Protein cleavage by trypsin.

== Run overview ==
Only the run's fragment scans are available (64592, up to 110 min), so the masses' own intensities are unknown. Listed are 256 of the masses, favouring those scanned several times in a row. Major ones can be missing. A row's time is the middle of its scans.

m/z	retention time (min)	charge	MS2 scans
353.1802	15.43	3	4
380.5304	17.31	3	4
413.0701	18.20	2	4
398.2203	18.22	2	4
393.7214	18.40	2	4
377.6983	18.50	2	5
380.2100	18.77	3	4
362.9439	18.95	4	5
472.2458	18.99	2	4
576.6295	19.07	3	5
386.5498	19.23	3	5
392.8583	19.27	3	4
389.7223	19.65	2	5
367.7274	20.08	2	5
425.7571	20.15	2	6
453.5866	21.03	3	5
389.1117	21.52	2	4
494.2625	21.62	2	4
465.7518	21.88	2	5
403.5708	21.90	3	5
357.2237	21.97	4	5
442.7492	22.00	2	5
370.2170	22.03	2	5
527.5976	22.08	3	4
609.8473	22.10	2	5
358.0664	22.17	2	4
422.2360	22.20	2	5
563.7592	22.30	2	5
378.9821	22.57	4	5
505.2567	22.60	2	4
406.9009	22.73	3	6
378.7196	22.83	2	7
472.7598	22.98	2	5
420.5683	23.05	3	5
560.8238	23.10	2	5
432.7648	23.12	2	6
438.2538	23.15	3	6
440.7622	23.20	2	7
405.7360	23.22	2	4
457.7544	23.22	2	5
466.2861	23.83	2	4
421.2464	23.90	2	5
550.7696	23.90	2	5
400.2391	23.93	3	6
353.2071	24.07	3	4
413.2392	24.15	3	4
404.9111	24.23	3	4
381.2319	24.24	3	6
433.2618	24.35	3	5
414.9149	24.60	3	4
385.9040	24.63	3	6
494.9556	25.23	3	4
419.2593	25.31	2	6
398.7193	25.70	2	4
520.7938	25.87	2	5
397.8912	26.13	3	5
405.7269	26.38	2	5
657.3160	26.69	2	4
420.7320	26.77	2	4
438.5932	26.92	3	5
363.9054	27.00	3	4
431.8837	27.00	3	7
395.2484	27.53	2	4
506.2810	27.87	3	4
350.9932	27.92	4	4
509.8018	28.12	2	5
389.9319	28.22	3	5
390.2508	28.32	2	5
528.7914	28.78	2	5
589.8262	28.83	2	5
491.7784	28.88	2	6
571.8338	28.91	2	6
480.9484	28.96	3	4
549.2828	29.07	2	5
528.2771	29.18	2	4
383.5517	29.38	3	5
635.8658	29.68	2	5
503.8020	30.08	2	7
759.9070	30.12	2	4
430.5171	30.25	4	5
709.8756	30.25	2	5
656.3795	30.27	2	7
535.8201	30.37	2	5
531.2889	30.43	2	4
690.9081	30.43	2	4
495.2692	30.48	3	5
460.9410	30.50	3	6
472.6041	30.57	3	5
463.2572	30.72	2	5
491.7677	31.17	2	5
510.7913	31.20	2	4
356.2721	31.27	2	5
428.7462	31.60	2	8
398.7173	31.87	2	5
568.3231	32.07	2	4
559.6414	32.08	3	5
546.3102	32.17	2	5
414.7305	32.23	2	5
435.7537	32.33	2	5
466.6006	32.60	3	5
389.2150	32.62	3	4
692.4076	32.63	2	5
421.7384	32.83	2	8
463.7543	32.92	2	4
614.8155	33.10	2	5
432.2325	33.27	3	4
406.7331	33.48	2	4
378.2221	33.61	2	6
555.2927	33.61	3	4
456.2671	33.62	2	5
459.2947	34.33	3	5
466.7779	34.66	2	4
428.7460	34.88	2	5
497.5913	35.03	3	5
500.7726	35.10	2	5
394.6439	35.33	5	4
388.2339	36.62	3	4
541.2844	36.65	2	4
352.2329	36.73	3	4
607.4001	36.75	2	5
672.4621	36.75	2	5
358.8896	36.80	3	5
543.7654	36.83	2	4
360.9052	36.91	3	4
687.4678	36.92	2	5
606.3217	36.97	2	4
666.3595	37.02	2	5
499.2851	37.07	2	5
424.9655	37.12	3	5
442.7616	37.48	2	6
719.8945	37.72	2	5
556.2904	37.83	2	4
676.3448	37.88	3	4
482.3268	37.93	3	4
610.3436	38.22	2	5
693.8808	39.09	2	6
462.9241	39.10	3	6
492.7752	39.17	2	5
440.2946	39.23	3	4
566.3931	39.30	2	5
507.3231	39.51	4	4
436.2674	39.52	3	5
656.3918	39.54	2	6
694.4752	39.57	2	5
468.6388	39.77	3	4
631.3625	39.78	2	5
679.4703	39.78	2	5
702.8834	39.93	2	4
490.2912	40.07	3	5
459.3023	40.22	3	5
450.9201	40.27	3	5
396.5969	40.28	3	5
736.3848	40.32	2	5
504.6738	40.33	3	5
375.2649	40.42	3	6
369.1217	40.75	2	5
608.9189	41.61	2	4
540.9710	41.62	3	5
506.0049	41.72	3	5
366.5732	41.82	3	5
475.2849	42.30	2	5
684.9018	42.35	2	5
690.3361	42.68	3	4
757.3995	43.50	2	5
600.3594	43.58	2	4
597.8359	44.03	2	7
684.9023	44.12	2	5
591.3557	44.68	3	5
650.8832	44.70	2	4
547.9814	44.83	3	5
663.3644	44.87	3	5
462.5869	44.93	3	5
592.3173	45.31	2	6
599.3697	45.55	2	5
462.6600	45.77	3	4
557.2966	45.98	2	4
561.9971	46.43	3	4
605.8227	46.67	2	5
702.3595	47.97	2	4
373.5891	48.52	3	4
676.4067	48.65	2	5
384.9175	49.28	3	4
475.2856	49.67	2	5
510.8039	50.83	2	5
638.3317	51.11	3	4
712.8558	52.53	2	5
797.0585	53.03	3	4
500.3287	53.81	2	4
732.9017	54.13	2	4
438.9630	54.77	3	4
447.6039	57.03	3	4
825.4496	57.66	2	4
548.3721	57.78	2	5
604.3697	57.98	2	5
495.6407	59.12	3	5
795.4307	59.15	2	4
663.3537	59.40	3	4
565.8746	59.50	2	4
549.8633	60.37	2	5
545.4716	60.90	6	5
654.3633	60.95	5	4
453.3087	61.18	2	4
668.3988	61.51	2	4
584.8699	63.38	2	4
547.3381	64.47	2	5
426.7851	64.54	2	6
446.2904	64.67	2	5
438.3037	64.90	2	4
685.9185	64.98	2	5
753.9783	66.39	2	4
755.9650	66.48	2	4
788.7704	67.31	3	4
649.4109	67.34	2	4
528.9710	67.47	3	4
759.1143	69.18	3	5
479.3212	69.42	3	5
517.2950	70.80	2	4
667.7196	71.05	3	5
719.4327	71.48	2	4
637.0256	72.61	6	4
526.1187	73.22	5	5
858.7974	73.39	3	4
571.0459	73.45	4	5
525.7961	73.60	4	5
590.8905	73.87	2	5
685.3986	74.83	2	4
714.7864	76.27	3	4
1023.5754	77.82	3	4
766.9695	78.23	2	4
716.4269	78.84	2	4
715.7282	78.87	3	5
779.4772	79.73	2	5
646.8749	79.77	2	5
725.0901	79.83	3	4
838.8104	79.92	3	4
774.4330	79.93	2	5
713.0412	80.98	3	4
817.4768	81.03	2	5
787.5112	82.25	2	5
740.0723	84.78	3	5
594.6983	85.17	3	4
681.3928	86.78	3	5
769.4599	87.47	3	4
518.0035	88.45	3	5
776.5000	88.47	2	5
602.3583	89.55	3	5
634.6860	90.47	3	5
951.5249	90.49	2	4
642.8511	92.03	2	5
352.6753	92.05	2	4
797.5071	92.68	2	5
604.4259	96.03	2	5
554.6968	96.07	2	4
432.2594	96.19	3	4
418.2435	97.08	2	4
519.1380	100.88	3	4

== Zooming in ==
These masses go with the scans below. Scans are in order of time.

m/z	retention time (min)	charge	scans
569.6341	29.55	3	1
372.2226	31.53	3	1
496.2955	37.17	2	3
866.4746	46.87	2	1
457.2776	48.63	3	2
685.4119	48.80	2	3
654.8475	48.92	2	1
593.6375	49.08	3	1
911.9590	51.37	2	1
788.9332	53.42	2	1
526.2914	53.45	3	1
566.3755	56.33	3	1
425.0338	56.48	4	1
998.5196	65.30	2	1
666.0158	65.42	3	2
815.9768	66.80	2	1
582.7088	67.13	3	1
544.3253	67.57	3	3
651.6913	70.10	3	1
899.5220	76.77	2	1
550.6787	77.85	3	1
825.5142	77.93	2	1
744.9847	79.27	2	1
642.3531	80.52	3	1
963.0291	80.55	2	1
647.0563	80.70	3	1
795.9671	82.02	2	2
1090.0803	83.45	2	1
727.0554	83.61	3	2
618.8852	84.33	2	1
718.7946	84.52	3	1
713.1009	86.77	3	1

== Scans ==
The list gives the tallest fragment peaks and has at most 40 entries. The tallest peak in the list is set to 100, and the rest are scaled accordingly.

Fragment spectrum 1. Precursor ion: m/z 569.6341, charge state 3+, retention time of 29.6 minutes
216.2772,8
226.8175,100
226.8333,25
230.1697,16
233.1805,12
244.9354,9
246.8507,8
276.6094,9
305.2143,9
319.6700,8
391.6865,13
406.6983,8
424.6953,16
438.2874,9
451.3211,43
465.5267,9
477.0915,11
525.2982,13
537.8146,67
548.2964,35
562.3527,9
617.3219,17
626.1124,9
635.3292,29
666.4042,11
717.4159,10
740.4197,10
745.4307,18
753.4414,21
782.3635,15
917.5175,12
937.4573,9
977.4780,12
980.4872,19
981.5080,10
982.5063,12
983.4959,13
Top hit: [TMTpro]-ENSM[Oxidation]TASSQK[TMTpro]
Match probability: 0.99
Labelled peaks: y1 (451.32); y3 (666.40); y4 (753.44); b2 (548.30); b3 (635.33); b4 (782.36); y2-NH3 (562.35); b3-H2O (617.32); b7-CH4SO (977.48); whole tag (305.21)

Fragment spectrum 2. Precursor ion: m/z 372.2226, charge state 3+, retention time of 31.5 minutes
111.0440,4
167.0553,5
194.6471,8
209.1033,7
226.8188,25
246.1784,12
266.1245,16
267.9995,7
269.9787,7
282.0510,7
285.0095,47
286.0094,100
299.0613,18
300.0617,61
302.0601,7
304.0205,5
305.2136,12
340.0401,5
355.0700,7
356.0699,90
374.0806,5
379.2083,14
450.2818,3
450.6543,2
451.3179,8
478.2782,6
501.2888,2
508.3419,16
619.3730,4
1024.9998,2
Top hit: AHGIVEGK[TMTpro]
Match probability: 0.90
Labelled peaks: y1 (451.32); y2 (508.34); b2 (209.10); b3 (266.12); b4 (379.21); b5 (478.28); y3-H2O (619.37); a5 (450.28); whole tag (305.21)

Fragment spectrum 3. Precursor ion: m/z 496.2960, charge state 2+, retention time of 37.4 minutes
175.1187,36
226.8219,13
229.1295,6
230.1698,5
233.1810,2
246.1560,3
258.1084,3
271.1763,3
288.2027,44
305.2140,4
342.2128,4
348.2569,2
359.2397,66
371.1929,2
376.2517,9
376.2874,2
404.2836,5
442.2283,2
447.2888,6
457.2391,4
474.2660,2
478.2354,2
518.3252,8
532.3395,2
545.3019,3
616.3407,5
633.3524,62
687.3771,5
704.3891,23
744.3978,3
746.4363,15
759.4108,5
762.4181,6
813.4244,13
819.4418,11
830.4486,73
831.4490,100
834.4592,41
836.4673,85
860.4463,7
Top hit: [TMTpro]-AAADLAR
Match probability: 0.99
Labelled peaks: y1 (175.12); y2 (246.16); y3 (359.24); y4 (474.27); y5 (545.30); y6 (616.34); b1 (376.25); b2 (447.29); b3 (518.33); b4 (633.35); b5 (746.44); y2-NH3 (229.13); y3-NH3 (342.21); y4-NH3 (457.24); a1 (348.26); int AAD (258.11); int AADL (371.19); whole tag (305.21)

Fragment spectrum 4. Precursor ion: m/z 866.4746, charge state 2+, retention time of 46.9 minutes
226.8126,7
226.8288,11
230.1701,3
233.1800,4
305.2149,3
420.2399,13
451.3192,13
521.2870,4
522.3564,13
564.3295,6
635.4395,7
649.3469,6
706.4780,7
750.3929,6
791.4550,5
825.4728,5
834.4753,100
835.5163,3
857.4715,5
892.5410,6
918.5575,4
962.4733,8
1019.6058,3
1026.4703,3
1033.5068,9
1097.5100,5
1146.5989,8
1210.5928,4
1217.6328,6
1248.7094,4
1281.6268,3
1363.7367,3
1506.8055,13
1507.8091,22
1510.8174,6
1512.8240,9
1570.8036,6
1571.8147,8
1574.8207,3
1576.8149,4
Top hit: [TMTpro]-DTQTM[Oxidation]EALAK[TMTpro]
Match probability: 0.99
Labelled peaks: y1 (451.32); y2 (522.36); y3 (635.44); y4 (706.48); y5 (835.52); b1 (420.24); b2 (521.29); b3 (649.35); b4 (750.39); b6 (1026.47); b7 (1097.51); b8 (1210.59); b9 (1281.63); y6-CH4SO (918.56); y7-CH4SO (1019.61); y9-CH4SO (1248.71); b6-CH4SO (962.47); b7-CH4SO (1033.51); b8-CH4SO (1146.60); b9-CH4SO (1217.63); precursor-CH4SO 2+ (834.48); precursor-H2O 2+ (857.47); whole tag (305.21)

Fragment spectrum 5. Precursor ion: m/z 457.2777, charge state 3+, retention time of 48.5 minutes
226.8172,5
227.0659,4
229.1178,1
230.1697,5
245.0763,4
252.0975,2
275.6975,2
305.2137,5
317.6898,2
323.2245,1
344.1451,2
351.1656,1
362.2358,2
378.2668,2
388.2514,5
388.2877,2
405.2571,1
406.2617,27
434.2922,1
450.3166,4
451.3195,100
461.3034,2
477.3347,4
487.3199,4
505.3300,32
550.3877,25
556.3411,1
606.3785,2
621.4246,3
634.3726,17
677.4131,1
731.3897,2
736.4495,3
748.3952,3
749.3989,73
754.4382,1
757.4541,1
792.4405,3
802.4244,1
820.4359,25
Top hit: [TMTpro]-TVEDAVK[TMTpro]
Match probability: 0.99
Labelled peaks: y1 (451.32); y2 (550.39); y2 2+ (275.70); y3 (621.42); y4 (736.45); b1 (406.26); b2 (505.33); b3 (634.37); b4 (749.40); b5 (820.44); y1-NH3 (434.29); b2-H2O (487.32); b4-H2O (731.39); b5-H2O (802.42); a1 (378.27); a2 (477.33); a3 (606.38); a5 (792.44); int ED-H2O (227.07); int VE (229.12); int ED (245.08); int VED (344.15); whole tag (305.21)

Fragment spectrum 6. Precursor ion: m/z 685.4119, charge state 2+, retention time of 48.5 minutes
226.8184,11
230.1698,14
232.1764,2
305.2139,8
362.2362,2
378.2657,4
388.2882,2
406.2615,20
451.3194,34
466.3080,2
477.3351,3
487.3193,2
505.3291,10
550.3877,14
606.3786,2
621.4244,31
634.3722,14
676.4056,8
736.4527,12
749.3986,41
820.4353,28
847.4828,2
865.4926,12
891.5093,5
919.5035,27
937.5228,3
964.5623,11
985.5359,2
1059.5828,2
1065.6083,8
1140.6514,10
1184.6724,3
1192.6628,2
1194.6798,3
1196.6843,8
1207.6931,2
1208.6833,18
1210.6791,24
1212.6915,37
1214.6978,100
Same neutral mass as scan 5, in a different charge state and at about the same time. The peaks in common include scan 5's b2, b3, b4, b5, y1, y2, y3 and y4.
Top hit: [TMTpro]-TVEDAVK[TMTpro]
Match probability: 0.99
Labelled peaks: y1 (451.32); y2 (550.39); y3 (621.42); y4 (736.45); y5 (865.49); y6 (964.56); b1 (406.26); b2 (505.33); b3 (634.37); b4 (749.40); b5 (820.44); b6 (919.50); y5-H2O (847.48); b2-H2O (487.32); a1 (378.27); a2 (477.34); a3 (606.38); a6 (891.51); precursor-H2O 2+ (676.41); whole tag (305.21)

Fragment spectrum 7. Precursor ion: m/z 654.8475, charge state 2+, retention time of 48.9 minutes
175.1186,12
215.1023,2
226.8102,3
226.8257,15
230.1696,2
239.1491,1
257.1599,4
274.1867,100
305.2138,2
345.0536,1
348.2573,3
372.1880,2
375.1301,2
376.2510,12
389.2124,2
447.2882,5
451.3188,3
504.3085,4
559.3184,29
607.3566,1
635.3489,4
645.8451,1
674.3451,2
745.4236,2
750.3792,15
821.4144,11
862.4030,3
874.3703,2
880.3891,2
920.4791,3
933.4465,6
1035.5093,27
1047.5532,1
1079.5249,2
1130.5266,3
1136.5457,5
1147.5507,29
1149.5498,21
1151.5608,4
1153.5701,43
Top hit: [TMTpro]-AAGMDAVDVR
Match probability: 0.99
Labelled peaks: y1 (175.12); y2 (274.19); y3 (389.21); y5 (559.32); y6 (674.35); y8 (862.40); y9 (933.45); b1 (376.25); b2 (447.29); b3 (504.31); b4 (635.35); b5 (750.38); b6 (821.41); b7 (920.48); b8 (1035.51); y2-NH3 (257.16); y3-NH3 (372.19); a1 (348.26); a4 (607.36); precursor-H2O 2+ (645.85); int VD (215.10); int AGMD (375.13); whole tag (305.21)

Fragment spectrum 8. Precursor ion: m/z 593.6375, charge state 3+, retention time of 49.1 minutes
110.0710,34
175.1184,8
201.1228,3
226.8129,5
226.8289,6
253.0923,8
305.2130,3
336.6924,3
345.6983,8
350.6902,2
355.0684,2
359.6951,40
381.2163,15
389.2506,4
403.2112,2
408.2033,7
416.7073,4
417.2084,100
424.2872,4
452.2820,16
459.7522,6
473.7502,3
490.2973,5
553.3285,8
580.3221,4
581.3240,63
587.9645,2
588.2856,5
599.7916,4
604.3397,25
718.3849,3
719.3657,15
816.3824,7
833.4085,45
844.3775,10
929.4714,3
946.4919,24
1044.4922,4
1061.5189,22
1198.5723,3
Top hit: [TMTpro]-FEHDINDNTTIR
Match probability: 0.99
Labelled peaks: y1 (175.12); y3 (389.25); y4 (490.30); y5 (604.34); y6 (719.37); y9 (1061.52); y10 (1198.57); y10 2+ (599.79); b1 (452.28); b2 (581.32); b3 (718.38); b3 2+ (359.70); b4 (833.41); b4 2+ (417.21); b5 (946.49); b5 2+ (473.75); b7 2+ (588.29); y7-NH3 (816.38); y8-NH3 (929.47); y9-NH3 (1044.49); b3-H2O 2+ (350.69); b4-H2O 2+ (408.20); a1 (424.29); a2 (553.33); precursor-NH3 3+ (587.96); int HD (253.09); immonium H (110.07); whole tag (305.21)

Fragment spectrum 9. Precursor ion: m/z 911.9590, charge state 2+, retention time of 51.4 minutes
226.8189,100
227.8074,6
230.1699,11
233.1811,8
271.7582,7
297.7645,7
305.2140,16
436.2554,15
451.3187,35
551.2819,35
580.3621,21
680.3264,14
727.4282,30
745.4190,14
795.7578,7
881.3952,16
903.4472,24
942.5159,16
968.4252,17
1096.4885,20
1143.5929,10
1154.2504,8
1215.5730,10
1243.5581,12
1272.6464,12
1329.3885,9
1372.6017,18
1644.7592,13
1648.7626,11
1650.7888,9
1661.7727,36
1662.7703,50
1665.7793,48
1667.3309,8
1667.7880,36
Top hit: [TMTpro]-MDESNSQFEK[TMTpro]
Match probability: 0.99
Labelled peaks: y1 (451.32); y2 (580.36); y3 (727.43); y5 (942.52); y7 (1143.59); y8 (1272.65); b1 (436.26); b2 (551.28); b3 (680.33); b5 (881.40); b6 (968.43); b7 (1096.49); b8 (1243.56); b9 (1372.60); precursor-NH3 2+ (903.45); whole tag (305.21)

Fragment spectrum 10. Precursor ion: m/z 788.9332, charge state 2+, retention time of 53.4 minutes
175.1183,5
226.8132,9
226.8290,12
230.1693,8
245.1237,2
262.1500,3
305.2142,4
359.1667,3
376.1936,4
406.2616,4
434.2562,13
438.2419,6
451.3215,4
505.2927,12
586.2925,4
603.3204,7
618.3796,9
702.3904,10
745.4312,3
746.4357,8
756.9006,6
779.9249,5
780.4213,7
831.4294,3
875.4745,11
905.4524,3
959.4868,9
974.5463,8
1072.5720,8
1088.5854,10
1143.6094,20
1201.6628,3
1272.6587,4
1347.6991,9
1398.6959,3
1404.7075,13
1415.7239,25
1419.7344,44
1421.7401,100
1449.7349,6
Top hit: [TMTpro]-EALQEVNINSR
Match probability: 0.99
Labelled peaks: y1 (175.12); y2 (262.15); y3 (376.19); y5 (603.32); y6 (702.39); y7 (831.43); y8 (959.49); y9 (1072.57); y10 (1143.61); b1 (434.26); b2 (505.29); b3 (618.38); b4 (746.44); b5 (875.47); b6 (974.55); b7 (1088.59); b8 (1201.66); y2-NH3 (245.12); y3-NH3 (359.17); y5-NH3 (586.29); a1 (406.26); precursor-H2O 2+ (779.92); precursor-NH3 2+ (780.42); whole tag (305.21)

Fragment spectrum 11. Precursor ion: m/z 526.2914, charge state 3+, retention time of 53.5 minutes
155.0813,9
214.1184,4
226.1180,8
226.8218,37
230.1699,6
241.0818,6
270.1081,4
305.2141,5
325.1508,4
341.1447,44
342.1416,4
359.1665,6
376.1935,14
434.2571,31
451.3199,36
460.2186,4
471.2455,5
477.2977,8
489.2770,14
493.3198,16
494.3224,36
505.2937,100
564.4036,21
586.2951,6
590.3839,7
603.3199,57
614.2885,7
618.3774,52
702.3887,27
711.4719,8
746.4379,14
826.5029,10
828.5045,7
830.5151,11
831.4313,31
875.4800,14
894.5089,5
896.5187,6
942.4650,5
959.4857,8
The same neutral mass as scan 10, at another charge and at about the same time. Shared peaks include that scan's b3, b4, b5, y3, y5, y6, y7 and y8.
Top hit: [TMTpro]-EALQEVNINSR
Match probability: 0.99
Labelled peaks: y3 (376.19); y4 (489.28); y5 (603.32); y6 (702.39); y7 (831.43); y8 (959.49); b1 (434.26); b2 (505.29); b3 (618.38); b4 (746.44); b5 (875.48); y3-NH3 (359.17); y5-NH3 (586.30); y8-NH3 (942.47); y8-H2O 2+ (471.25); a2 (477.30); a3 (590.38); int VN (214.12); whole tag (305.21)

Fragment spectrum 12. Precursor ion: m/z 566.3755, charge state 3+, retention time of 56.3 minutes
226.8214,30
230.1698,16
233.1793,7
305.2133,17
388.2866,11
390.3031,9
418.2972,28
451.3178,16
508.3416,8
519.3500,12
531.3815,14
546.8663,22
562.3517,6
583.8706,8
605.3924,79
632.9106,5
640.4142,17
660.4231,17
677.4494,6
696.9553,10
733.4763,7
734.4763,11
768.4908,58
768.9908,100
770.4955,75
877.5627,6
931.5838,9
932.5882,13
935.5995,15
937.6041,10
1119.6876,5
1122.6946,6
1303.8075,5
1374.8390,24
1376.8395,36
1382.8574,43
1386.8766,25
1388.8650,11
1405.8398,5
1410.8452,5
Top hit: [TMTpro]-LIEK[TMTpro]PGK[TMTpro]
Match probability: 0.99
Labelled peaks: y1 (451.32); y2 (508.34); y3 (605.39); y4 2+ (519.35); y5 2+ (583.87); y6 2+ (640.41); b1 (418.30); b2 (531.38); b3 (660.42); b4 2+ (546.87); a1 (390.30); whole tag (305.21)

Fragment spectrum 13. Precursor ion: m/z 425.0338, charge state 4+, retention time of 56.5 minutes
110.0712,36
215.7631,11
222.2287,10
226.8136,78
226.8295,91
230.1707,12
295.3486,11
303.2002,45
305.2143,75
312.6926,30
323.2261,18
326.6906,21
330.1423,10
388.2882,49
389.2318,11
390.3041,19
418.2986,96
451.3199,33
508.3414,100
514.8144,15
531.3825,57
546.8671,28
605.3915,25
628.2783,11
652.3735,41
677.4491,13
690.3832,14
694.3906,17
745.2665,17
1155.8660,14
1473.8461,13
Same neutral mass as scan 12, at another charge and at about the same time. The peaks in common include scan 12's b1, b2, b4 2+, y1, y2 and y3.
Top hit: [TMTpro]-LIEK[TMTpro]PGK[TMTpro]
Match probability: 0.99
Labelled peaks: y1 (451.32); y2 (508.34); y3 (605.39); y3 2+ (303.20); b1 (418.30); b2 (531.38); b4 2+ (546.87); a1 (390.30); whole tag (305.21)

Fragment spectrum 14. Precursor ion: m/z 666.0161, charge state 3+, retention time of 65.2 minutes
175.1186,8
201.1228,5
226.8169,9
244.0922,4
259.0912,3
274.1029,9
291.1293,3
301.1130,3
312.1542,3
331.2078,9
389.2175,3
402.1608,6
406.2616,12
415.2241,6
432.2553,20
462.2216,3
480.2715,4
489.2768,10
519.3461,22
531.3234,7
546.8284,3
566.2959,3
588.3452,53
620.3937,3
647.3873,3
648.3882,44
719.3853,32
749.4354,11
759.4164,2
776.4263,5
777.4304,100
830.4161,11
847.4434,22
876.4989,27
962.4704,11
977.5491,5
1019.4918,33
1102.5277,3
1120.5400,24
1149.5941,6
Top hit: [TMTpro]-TLEEVTGDQMGVTGVR
Match probability: 0.99
Labelled peaks: y1 (175.12); y3 (331.21); y4 (432.26); y5 (531.32); y6 (588.35); y7 (719.39); y8 (847.44); y9 (962.47); y10 (1019.49); y11 (1120.54); b1 (406.26); b2 (519.35); b3 (648.39); b4 (777.43); b5 (876.50); b6 (977.55); b8 (1149.59); y8-NH3 (830.42); y11-H2O (1102.53); b4-H2O (759.42); a3 (620.39); a4 (749.44); int VT (201.12); int DQ (244.09); int EE (259.09); int TGD (274.10); int GDQ (301.11); int TGDQ (402.16)

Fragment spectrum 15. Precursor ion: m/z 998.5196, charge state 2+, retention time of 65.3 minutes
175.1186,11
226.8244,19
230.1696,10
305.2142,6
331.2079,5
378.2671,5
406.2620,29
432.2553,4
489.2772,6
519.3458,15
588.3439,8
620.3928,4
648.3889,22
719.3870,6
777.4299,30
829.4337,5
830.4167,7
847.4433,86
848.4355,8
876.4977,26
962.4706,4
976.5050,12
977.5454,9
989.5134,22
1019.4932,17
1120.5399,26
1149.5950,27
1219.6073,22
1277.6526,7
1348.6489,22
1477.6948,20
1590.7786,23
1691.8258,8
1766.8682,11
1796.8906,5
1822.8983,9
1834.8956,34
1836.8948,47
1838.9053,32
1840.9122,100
Same neutral mass as scan 14, at another charge and at about the same time. Recurring here: that scan's y3, y4, y6, y7, y8, y9, y10 and y11.
Top hit: [TMTpro]-TLEEVTGDQMGVTGVR
Match probability: 0.99
Labelled peaks: y1 (175.12); y3 (331.21); y4 (432.26); y6 (588.34); y7 (719.39); y8 (847.44); y9 (962.47); y10 (1019.49); y11 (1120.54); y12 (1219.61); y13 (1348.65); y14 (1477.69); y15 (1590.78); b1 (406.26); b2 (519.35); b3 (648.39); b4 (777.43); b5 (876.50); b6 (977.55); b8 (1149.60); b9 (1277.65); y8-H2O (829.43); y8-NH3 (830.42); a1 (378.27); a3 (620.39); precursor-H2O 2+ (989.51); whole tag (305.21)

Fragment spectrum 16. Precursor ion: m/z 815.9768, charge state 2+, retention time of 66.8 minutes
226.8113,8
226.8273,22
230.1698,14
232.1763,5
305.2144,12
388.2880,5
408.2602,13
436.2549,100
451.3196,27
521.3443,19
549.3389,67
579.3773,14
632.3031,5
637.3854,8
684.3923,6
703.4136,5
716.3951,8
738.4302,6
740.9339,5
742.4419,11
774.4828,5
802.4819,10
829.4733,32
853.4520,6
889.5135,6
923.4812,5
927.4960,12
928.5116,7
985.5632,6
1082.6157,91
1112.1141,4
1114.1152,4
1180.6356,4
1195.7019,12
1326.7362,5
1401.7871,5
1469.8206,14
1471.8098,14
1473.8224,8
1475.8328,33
Top hit: [TMTpro]-MIPGVSYQK[TMTpro]
Match probability: 0.99
Labelled peaks: y1 (451.32); y2 (579.38); y3 (742.44); y4 (829.47); y6 (985.56); y7 (1082.62); y8 (1195.70); b1 (436.25); b2 (549.34); b4 (703.41); b5 (802.48); b6 (889.51); b8 (1180.64); a1 (408.26); a2 (521.34); a5 (774.48); int PGVSYQ (632.30); whole tag (305.21)

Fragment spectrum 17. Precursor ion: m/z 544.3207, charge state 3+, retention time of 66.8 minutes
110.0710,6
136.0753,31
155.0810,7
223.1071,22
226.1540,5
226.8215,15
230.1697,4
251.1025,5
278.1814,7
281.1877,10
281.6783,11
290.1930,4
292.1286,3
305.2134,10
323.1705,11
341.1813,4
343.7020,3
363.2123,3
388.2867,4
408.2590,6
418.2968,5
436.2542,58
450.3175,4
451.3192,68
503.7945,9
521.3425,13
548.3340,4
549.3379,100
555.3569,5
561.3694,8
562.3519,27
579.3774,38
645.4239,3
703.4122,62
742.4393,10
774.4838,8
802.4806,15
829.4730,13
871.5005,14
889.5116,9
Same neutral mass as scan 16, at another charge and at about the same time. Recurring here: that scan's b2, b4, b5, b6, y1, y2, y3 and y4.
Top hit: [TMTpro]-MIPGVSYQK[TMTpro]
Match probability: 0.99
Labelled peaks: y1 (451.32); y2 (579.38); y2 2+ (290.19); y3 (742.44); y4 (829.47); b1 (436.25); b2 (549.34); b4 (703.41); b5 (802.48); b6 (889.51); y2-H2O (561.37); y2-NH3 (562.35); y2-NH3 2+ (281.68); y3-NH3 2+ (363.21); b6-H2O (871.50); a1 (408.26); a2 (521.34); a5 (774.48); int PG (155.08); int SY-CO (223.11); int SY (251.10); int YQ (292.13); int PGVS (341.18); immonium Y (136.08); whole tag (305.21)

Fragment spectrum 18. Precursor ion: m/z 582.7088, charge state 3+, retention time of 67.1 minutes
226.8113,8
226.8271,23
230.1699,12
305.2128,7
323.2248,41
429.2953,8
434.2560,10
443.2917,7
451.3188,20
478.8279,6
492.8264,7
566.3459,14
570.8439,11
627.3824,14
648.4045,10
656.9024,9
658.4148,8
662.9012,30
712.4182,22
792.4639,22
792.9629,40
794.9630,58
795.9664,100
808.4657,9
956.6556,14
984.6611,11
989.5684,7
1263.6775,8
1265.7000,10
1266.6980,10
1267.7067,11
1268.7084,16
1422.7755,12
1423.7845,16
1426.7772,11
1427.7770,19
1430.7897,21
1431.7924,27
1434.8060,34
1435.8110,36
Top hit: [TMTpro]-TRLPLVPVDK[TMTpro]
Match probability: 0.90
Labelled peaks: y1 (451.32); y2 (566.35); b5 2+ (443.29); b6 (984.66); b6 2+ (492.83); b9 2+ (648.40); b3-NH3 (658.41); a6 (956.66); whole tag (305.21)

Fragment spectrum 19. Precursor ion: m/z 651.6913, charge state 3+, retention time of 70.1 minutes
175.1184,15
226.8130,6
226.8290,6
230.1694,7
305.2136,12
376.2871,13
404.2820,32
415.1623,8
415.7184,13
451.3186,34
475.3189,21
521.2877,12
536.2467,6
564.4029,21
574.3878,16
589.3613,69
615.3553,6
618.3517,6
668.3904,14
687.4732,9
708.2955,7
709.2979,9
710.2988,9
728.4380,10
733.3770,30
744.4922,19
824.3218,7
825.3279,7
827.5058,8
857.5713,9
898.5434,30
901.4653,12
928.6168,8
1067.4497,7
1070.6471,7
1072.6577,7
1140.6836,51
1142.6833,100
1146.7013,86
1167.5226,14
Top hit: [TMTpro]-QGQDPAMDELLK[TMTpro]
Match probability: 0.90
Labelled peaks: y1 (451.32); y2 (564.40); b3 (618.35); b4 (733.38); b6 (901.47); whole tag (305.21)

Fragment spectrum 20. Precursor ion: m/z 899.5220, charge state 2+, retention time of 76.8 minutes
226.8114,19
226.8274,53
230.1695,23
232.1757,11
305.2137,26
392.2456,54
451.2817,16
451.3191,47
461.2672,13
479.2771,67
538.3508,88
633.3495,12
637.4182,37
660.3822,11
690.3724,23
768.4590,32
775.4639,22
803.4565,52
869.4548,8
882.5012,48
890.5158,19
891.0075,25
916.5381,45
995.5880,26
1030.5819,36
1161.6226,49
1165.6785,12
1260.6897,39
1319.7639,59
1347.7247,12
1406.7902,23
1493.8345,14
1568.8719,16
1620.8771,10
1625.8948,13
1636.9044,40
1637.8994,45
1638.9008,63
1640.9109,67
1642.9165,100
Top hit: [TMTpro]-SSPGGLLNMVSK[TMTpro]
Match probability: 0.99
Labelled peaks: y1 (451.32); y2 (538.35); y3 (637.42); y4 (768.46); y5 (882.50); y6 (995.59); y10 (1319.76); y10 2+ (660.38); y11 (1406.79); b1 (392.25); b2 (479.28); b4 (633.35); b5 (690.37); b6 (803.46); b7 (916.54); b8 (1030.58); b9 (1161.62); b10 (1260.69); b11 (1347.72); b2-H2O (461.27); a2 (451.28); a6 (775.46); precursor-H2O 2+ (890.52); precursor-NH3 2+ (891.01); whole tag (305.21)

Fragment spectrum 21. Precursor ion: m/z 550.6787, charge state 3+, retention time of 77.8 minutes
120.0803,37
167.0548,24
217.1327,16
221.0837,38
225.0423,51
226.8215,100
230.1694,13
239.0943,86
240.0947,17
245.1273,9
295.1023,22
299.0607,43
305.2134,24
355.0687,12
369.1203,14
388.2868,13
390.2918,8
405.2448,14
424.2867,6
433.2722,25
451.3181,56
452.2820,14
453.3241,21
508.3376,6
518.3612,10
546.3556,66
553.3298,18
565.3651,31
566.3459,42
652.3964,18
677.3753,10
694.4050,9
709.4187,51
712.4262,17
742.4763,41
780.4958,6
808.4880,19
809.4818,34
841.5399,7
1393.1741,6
Top hit: [TMTpro]-GALPVVPFNK[TMTpro]
Match probability: 0.99
Labelled peaks: y1 (451.32); y2 (565.37); y3 (712.43); y4 (809.48); y4 2+ (405.24); b2 (433.27); b3 (546.36); b5 (742.48); b6 (841.54); a3 (518.36); immonium F (120.08); whole tag (305.21)

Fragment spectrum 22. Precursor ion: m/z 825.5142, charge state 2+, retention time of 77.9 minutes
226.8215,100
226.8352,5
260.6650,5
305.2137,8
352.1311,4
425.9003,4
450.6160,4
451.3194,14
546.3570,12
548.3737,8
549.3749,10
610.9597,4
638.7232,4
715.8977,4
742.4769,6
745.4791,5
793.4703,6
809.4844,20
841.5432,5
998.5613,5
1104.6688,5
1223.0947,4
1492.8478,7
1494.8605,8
Same neutral mass as scan 21, in a different charge state and at about the same time. Shared peaks include scan 21's b3, b5, b6, y1 and y4.
Top hit: [TMTpro]-GALPVVPFNK[TMTpro]
Match probability: 0.90
Labelled peaks: y1 (451.32); y4 (809.48); y7 (1104.67); b3 (546.36); b5 (742.48); b6 (841.54); whole tag (305.21)

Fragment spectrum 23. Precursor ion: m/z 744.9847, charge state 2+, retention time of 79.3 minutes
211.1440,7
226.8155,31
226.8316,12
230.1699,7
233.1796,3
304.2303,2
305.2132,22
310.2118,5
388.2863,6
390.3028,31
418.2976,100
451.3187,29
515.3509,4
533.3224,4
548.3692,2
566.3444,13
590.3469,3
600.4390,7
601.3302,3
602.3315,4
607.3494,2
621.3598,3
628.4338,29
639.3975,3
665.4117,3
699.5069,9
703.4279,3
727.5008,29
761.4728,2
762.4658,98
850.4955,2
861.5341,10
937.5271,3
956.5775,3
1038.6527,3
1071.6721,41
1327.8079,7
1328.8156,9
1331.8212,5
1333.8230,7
Relative to scan 18, the neutral mass is about 257.15 Da lighter. The peaks in common include that scan's y1 and y2. Moved by the same mass: scan 18's b6 to 727.50 (b4 here).
Top hit: [TMTpro]-LPLVPVDK[TMTpro]
Match probability: 0.99
Labelled peaks: y1 (451.32); y2 (566.34); y3 (665.41); y4 (762.47); y5 (861.53); y7 (1071.67); b1 (418.30); b2 (515.35); b3 (628.43); b4 (727.50); b7 (1038.65); a1 (390.30); a3 (600.44); a4 (699.51); int PL (211.14); int PLV (310.21); int PLVPVD (621.36); whole tag (305.21)

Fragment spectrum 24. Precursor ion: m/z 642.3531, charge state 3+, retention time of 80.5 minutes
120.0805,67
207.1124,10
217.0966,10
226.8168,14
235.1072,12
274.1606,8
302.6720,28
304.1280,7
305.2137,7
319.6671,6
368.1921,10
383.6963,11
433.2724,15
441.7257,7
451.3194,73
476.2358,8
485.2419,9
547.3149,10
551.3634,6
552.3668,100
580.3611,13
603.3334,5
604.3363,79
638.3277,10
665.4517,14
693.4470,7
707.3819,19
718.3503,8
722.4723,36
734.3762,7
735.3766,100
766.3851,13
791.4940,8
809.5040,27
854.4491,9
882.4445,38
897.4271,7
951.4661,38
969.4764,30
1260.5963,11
Top hit: [TMTpro]-QNGMFSFSGLTK[TMTpro]
Match probability: 0.99
Labelled peaks: y1 (451.32); y2 (552.37); y3 (665.45); y4 (722.47); y5 (809.50); b1 (433.27); b2 (547.31); b3 (604.34); b4 (735.38); b5 (882.44); b6 (969.48); b9 (1260.60); y5-H2O (791.49); b4-NH3 (718.35); b6-H2O (951.47); a4 (707.38); a5 (854.45); int FS-CO (207.11); int FS-H2O (217.10); int FS (235.11); immonium F (120.08); whole tag (305.21)

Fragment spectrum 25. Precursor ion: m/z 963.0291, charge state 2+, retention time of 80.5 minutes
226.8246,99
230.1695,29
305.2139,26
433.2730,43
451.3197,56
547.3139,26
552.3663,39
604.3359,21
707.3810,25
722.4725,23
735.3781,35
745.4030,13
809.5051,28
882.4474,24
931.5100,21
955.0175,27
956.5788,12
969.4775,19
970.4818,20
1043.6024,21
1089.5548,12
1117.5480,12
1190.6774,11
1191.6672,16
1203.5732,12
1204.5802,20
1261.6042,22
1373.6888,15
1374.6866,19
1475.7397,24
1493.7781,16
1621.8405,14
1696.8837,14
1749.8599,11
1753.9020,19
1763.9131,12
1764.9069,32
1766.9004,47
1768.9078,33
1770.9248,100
The same neutral mass as scan 24, in a different charge state and at about the same time. The peaks in common include scan 24's b3, b4, b5, b6, y1, y2, y4 and y5.
Top hit: [TMTpro]-QNGMFSFSGLTK[TMTpro]
Match probability: 0.99
Labelled peaks: y1 (451.32); y2 (552.37); y4 (722.47); y5 (809.51); y6 (956.58); y7 (1043.60); y8 (1190.68); b1 (433.27); b2 (547.31); b3 (604.34); b4 (735.38); b5 (882.45); b6 (969.48); b8 (1203.57); b10 (1373.69); y11-NH3 (1475.74); a4 (707.38); whole tag (305.21); b6 13C (970.48); b10 13C (1374.69)

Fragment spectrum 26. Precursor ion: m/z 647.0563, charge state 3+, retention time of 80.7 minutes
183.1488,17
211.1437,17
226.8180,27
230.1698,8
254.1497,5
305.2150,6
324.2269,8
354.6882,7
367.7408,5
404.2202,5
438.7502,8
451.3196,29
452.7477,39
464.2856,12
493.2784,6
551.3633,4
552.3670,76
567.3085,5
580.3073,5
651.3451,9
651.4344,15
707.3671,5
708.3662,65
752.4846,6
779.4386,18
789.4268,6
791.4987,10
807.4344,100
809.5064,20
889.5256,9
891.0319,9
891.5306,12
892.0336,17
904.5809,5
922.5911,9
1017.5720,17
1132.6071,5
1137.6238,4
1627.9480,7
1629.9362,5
Top hit: [TMTpro]-GMSAGVPILGTVTK[TMTpro]
Match probability: 0.99
Labelled peaks: y1 (451.32); y2 (552.37); y3 (651.43); y4 (752.48); y5 (809.51); y6 (922.59); b2 (493.28); b3 (580.31); b4 (651.35); b5 (708.37); b6 (807.43); b8 (1017.57); y4-H2O 2+ (367.74); y5-H2O (791.50); y6-H2O (904.58); b6-H2O (789.43); a6 (779.44); int PI-CO (183.15); int PI (211.14); int GVP (254.15); int PIL (324.23); whole tag (305.22)

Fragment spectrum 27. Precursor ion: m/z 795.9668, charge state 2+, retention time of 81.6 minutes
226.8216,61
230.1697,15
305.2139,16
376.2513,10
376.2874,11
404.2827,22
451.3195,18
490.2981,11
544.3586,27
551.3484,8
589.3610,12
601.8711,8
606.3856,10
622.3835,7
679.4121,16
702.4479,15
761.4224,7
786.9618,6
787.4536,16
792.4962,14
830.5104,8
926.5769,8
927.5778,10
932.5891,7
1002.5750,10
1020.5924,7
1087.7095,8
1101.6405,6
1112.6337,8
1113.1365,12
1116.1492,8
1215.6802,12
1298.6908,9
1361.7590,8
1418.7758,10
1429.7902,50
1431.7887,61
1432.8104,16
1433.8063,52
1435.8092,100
Top hit: [TMTpro]-ANVLQSSILWR
Match probability: 0.99
Labelled peaks: y6 (761.42); y8 (1002.58); y9 (1101.64); y10 (1215.68); b1 (376.25); b2 (490.30); b3 (589.36); b4 (702.45); b5 (830.51); precursor-H2O 2+ (786.96); precursor-NH3 2+ (787.45); whole tag (305.21)

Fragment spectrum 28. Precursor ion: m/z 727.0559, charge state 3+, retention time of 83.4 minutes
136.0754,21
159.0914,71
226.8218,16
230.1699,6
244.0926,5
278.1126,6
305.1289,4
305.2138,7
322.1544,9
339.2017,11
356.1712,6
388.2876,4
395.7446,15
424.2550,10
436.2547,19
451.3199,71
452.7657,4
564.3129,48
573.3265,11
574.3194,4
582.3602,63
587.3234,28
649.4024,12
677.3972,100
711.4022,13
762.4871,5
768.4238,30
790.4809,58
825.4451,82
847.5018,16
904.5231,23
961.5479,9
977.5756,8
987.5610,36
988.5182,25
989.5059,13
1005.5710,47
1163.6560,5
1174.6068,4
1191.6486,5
Top hit: [TMTpro]-MQLIGGTWYGGEMK[TMTpro]
Match probability: 0.99
Labelled peaks: y1 (451.32); y2 (582.36); y3 (711.40); y4 (768.42); y5 (825.45); b1 (436.25); b2 (564.31); b3 (677.40); b4 (790.48); b5 (847.50); b6 (904.52); b7 (1005.57); b8 (1191.65); b7-H2O (987.56); a3 (649.40); a4 (762.49); a7 (977.58); a8 (1163.66); int GGE (244.09); int YGG (278.11); immonium Y (136.08); immonium W (159.09); whole tag (305.21)

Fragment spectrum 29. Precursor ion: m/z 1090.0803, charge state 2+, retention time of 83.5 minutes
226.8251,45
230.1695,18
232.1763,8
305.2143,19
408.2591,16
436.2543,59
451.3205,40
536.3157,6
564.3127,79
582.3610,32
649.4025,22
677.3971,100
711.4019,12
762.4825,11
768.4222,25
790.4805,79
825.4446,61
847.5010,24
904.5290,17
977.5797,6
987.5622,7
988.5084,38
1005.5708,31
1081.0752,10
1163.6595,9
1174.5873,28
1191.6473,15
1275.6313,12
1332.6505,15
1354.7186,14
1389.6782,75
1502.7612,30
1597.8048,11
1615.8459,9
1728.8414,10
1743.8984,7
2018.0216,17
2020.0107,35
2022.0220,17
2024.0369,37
The same neutral mass as scan 28, at another charge and at about the same time. The peaks in common include that scan's b6, b7, b8, y1, y2, y3, y4 and y5.
Top hit: [TMTpro]-MQLIGGTWYGGEMK[TMTpro]
Match probability: 0.99
Labelled peaks: y1 (451.32); y2 (582.36); y3 (711.40); y4 (768.42); y5 (825.44); y6 (988.51); y7 (1174.59); y8 (1275.63); y9 (1332.65); y10 (1389.68); y11 (1502.76); y12 (1615.85); y13 (1743.90); b1 (436.25); b2 (564.31); b3 (677.40); b4 (790.48); b5 (847.50); b6 (904.53); b7 (1005.57); b8 (1191.65); b9 (1354.72); b12 (1597.80); b13 (1728.84); b7-H2O (987.56); a1 (408.26); a2 (536.32); a3 (649.40); a4 (762.48); a7 (977.58); a8 (1163.66); precursor-H2O 2+ (1081.08); whole tag (305.21)

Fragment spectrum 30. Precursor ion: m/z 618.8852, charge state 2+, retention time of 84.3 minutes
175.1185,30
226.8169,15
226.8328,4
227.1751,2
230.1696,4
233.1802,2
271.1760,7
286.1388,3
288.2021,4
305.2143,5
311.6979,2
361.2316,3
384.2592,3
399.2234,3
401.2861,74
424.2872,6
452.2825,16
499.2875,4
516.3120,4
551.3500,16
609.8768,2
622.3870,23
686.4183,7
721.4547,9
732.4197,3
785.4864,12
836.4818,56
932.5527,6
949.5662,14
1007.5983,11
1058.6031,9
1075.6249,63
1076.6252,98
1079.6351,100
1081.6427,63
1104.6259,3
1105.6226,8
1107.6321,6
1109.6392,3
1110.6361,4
Top hit: [TMTpro]-FVAVDLLR
Match probability: 0.99
Labelled peaks: y1 (175.12); y2 (288.20); y3 (401.29); y4 (516.31); y6 (686.42); y7 (785.49); b1 (452.28); b2 (551.35); b3 (622.39); b4 (721.45); b5 (836.48); b6 (949.57); y2-NH3 (271.18); y3-NH3 (384.26); y4-NH3 (499.29); a1 (424.29); precursor-H2O 2+ (609.88); int LL (227.18); int AVD (286.14); int AVDL (399.22); whole tag (305.21)

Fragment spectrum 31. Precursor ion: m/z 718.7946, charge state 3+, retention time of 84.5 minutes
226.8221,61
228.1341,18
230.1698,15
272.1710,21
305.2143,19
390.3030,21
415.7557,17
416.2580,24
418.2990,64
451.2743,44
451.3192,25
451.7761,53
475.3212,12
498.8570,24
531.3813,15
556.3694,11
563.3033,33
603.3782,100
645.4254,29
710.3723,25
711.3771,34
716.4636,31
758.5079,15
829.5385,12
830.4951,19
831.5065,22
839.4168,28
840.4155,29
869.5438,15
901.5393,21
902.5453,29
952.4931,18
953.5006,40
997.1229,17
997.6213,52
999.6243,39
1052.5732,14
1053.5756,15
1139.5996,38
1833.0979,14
Top hit: [TMTpro]-ILNIAVDDLK[TMTpro]K[TMTpro]
Match probability: 0.99
Labelled peaks: y1 (451.32); y3 2+ (498.86); y4 2+ (556.37); b1 (418.30); b2 (531.38); b3 (645.43); b4 (758.51); b5 (829.54); a1 (390.30); whole tag (305.21)

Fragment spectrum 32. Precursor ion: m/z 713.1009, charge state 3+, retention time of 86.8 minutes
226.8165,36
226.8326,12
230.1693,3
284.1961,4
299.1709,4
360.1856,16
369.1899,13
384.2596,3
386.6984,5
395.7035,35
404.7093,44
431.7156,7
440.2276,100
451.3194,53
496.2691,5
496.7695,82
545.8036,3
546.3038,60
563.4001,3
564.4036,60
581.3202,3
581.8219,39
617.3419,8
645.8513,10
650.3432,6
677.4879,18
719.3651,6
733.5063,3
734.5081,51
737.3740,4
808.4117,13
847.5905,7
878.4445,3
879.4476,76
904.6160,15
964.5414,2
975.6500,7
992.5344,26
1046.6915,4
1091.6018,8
Top hit: [TMTpro]-GSSNSAAIVAAGLGILK[TMTpro]
Match probability: 0.99
Labelled peaks: y1 (451.32); y2 (564.40); y3 (677.49); y4 (734.51); y5 (847.59); y6 (904.62); y7 (975.65); y8 (1046.69); b4 (650.34); b5 (737.37); b6 (808.41); b7 (879.45); b8 (992.53); b9 (1091.60); b5-H2O (719.37); a8 (964.54); int AIV (284.20); int VAAG (299.17)

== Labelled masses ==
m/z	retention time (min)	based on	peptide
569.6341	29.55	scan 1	[TMTpro]-ENSM[Oxidation]TASSQK[TMTpro]
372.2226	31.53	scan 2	AHGIVEGK[TMTpro]
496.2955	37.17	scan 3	[TMTpro]-AAADLAR
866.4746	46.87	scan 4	[TMTpro]-DTQTM[Oxidation]EALAK[TMTpro]
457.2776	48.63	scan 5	[TMTpro]-TVEDAVK[TMTpro]
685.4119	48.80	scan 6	[TMTpro]-TVEDAVK[TMTpro]
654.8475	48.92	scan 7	[TMTpro]-AAGMDAVDVR
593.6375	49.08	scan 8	[TMTpro]-FEHDINDNTTIR
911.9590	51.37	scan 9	[TMTpro]-MDESNSQFEK[TMTpro]
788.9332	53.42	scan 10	[TMTpro]-EALQEVNINSR
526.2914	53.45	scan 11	[TMTpro]-EALQEVNINSR
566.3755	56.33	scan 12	[TMTpro]-LIEK[TMTpro]PGK[TMTpro]
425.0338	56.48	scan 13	[TMTpro]-LIEK[TMTpro]PGK[TMTpro]
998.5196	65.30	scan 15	[TMTpro]-TLEEVTGDQMGVTGVR
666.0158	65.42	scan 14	[TMTpro]-TLEEVTGDQMGVTGVR
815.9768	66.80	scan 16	[TMTpro]-MIPGVSYQK[TMTpro]
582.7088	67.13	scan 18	[TMTpro]-TRLPLVPVDK[TMTpro]
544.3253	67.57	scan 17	[TMTpro]-MIPGVSYQK[TMTpro]
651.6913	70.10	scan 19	[TMTpro]-QGQDPAMDELLK[TMTpro]
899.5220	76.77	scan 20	[TMTpro]-SSPGGLLNMVSK[TMTpro]
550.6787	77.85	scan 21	[TMTpro]-GALPVVPFNK[TMTpro]
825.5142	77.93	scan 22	[TMTpro]-GALPVVPFNK[TMTpro]
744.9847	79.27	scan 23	[TMTpro]-LPLVPVDK[TMTpro]
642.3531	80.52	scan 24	[TMTpro]-QNGMFSFSGLTK[TMTpro]
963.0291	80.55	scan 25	[TMTpro]-QNGMFSFSGLTK[TMTpro]
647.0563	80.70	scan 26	[TMTpro]-GMSAGVPILGTVTK[TMTpro]
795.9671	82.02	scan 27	[TMTpro]-ANVLQSSILWR
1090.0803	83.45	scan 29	[TMTpro]-MQLIGGTWYGGEMK[TMTpro]
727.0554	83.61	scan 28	[TMTpro]-MQLIGGTWYGGEMK[TMTpro]
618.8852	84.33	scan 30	[TMTpro]-FVAVDLLR
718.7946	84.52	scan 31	[TMTpro]-ILNIAVDDLK[TMTpro]K[TMTpro]
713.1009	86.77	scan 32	[TMTpro]-GSSNSAAIVAAGLGILK[TMTpro]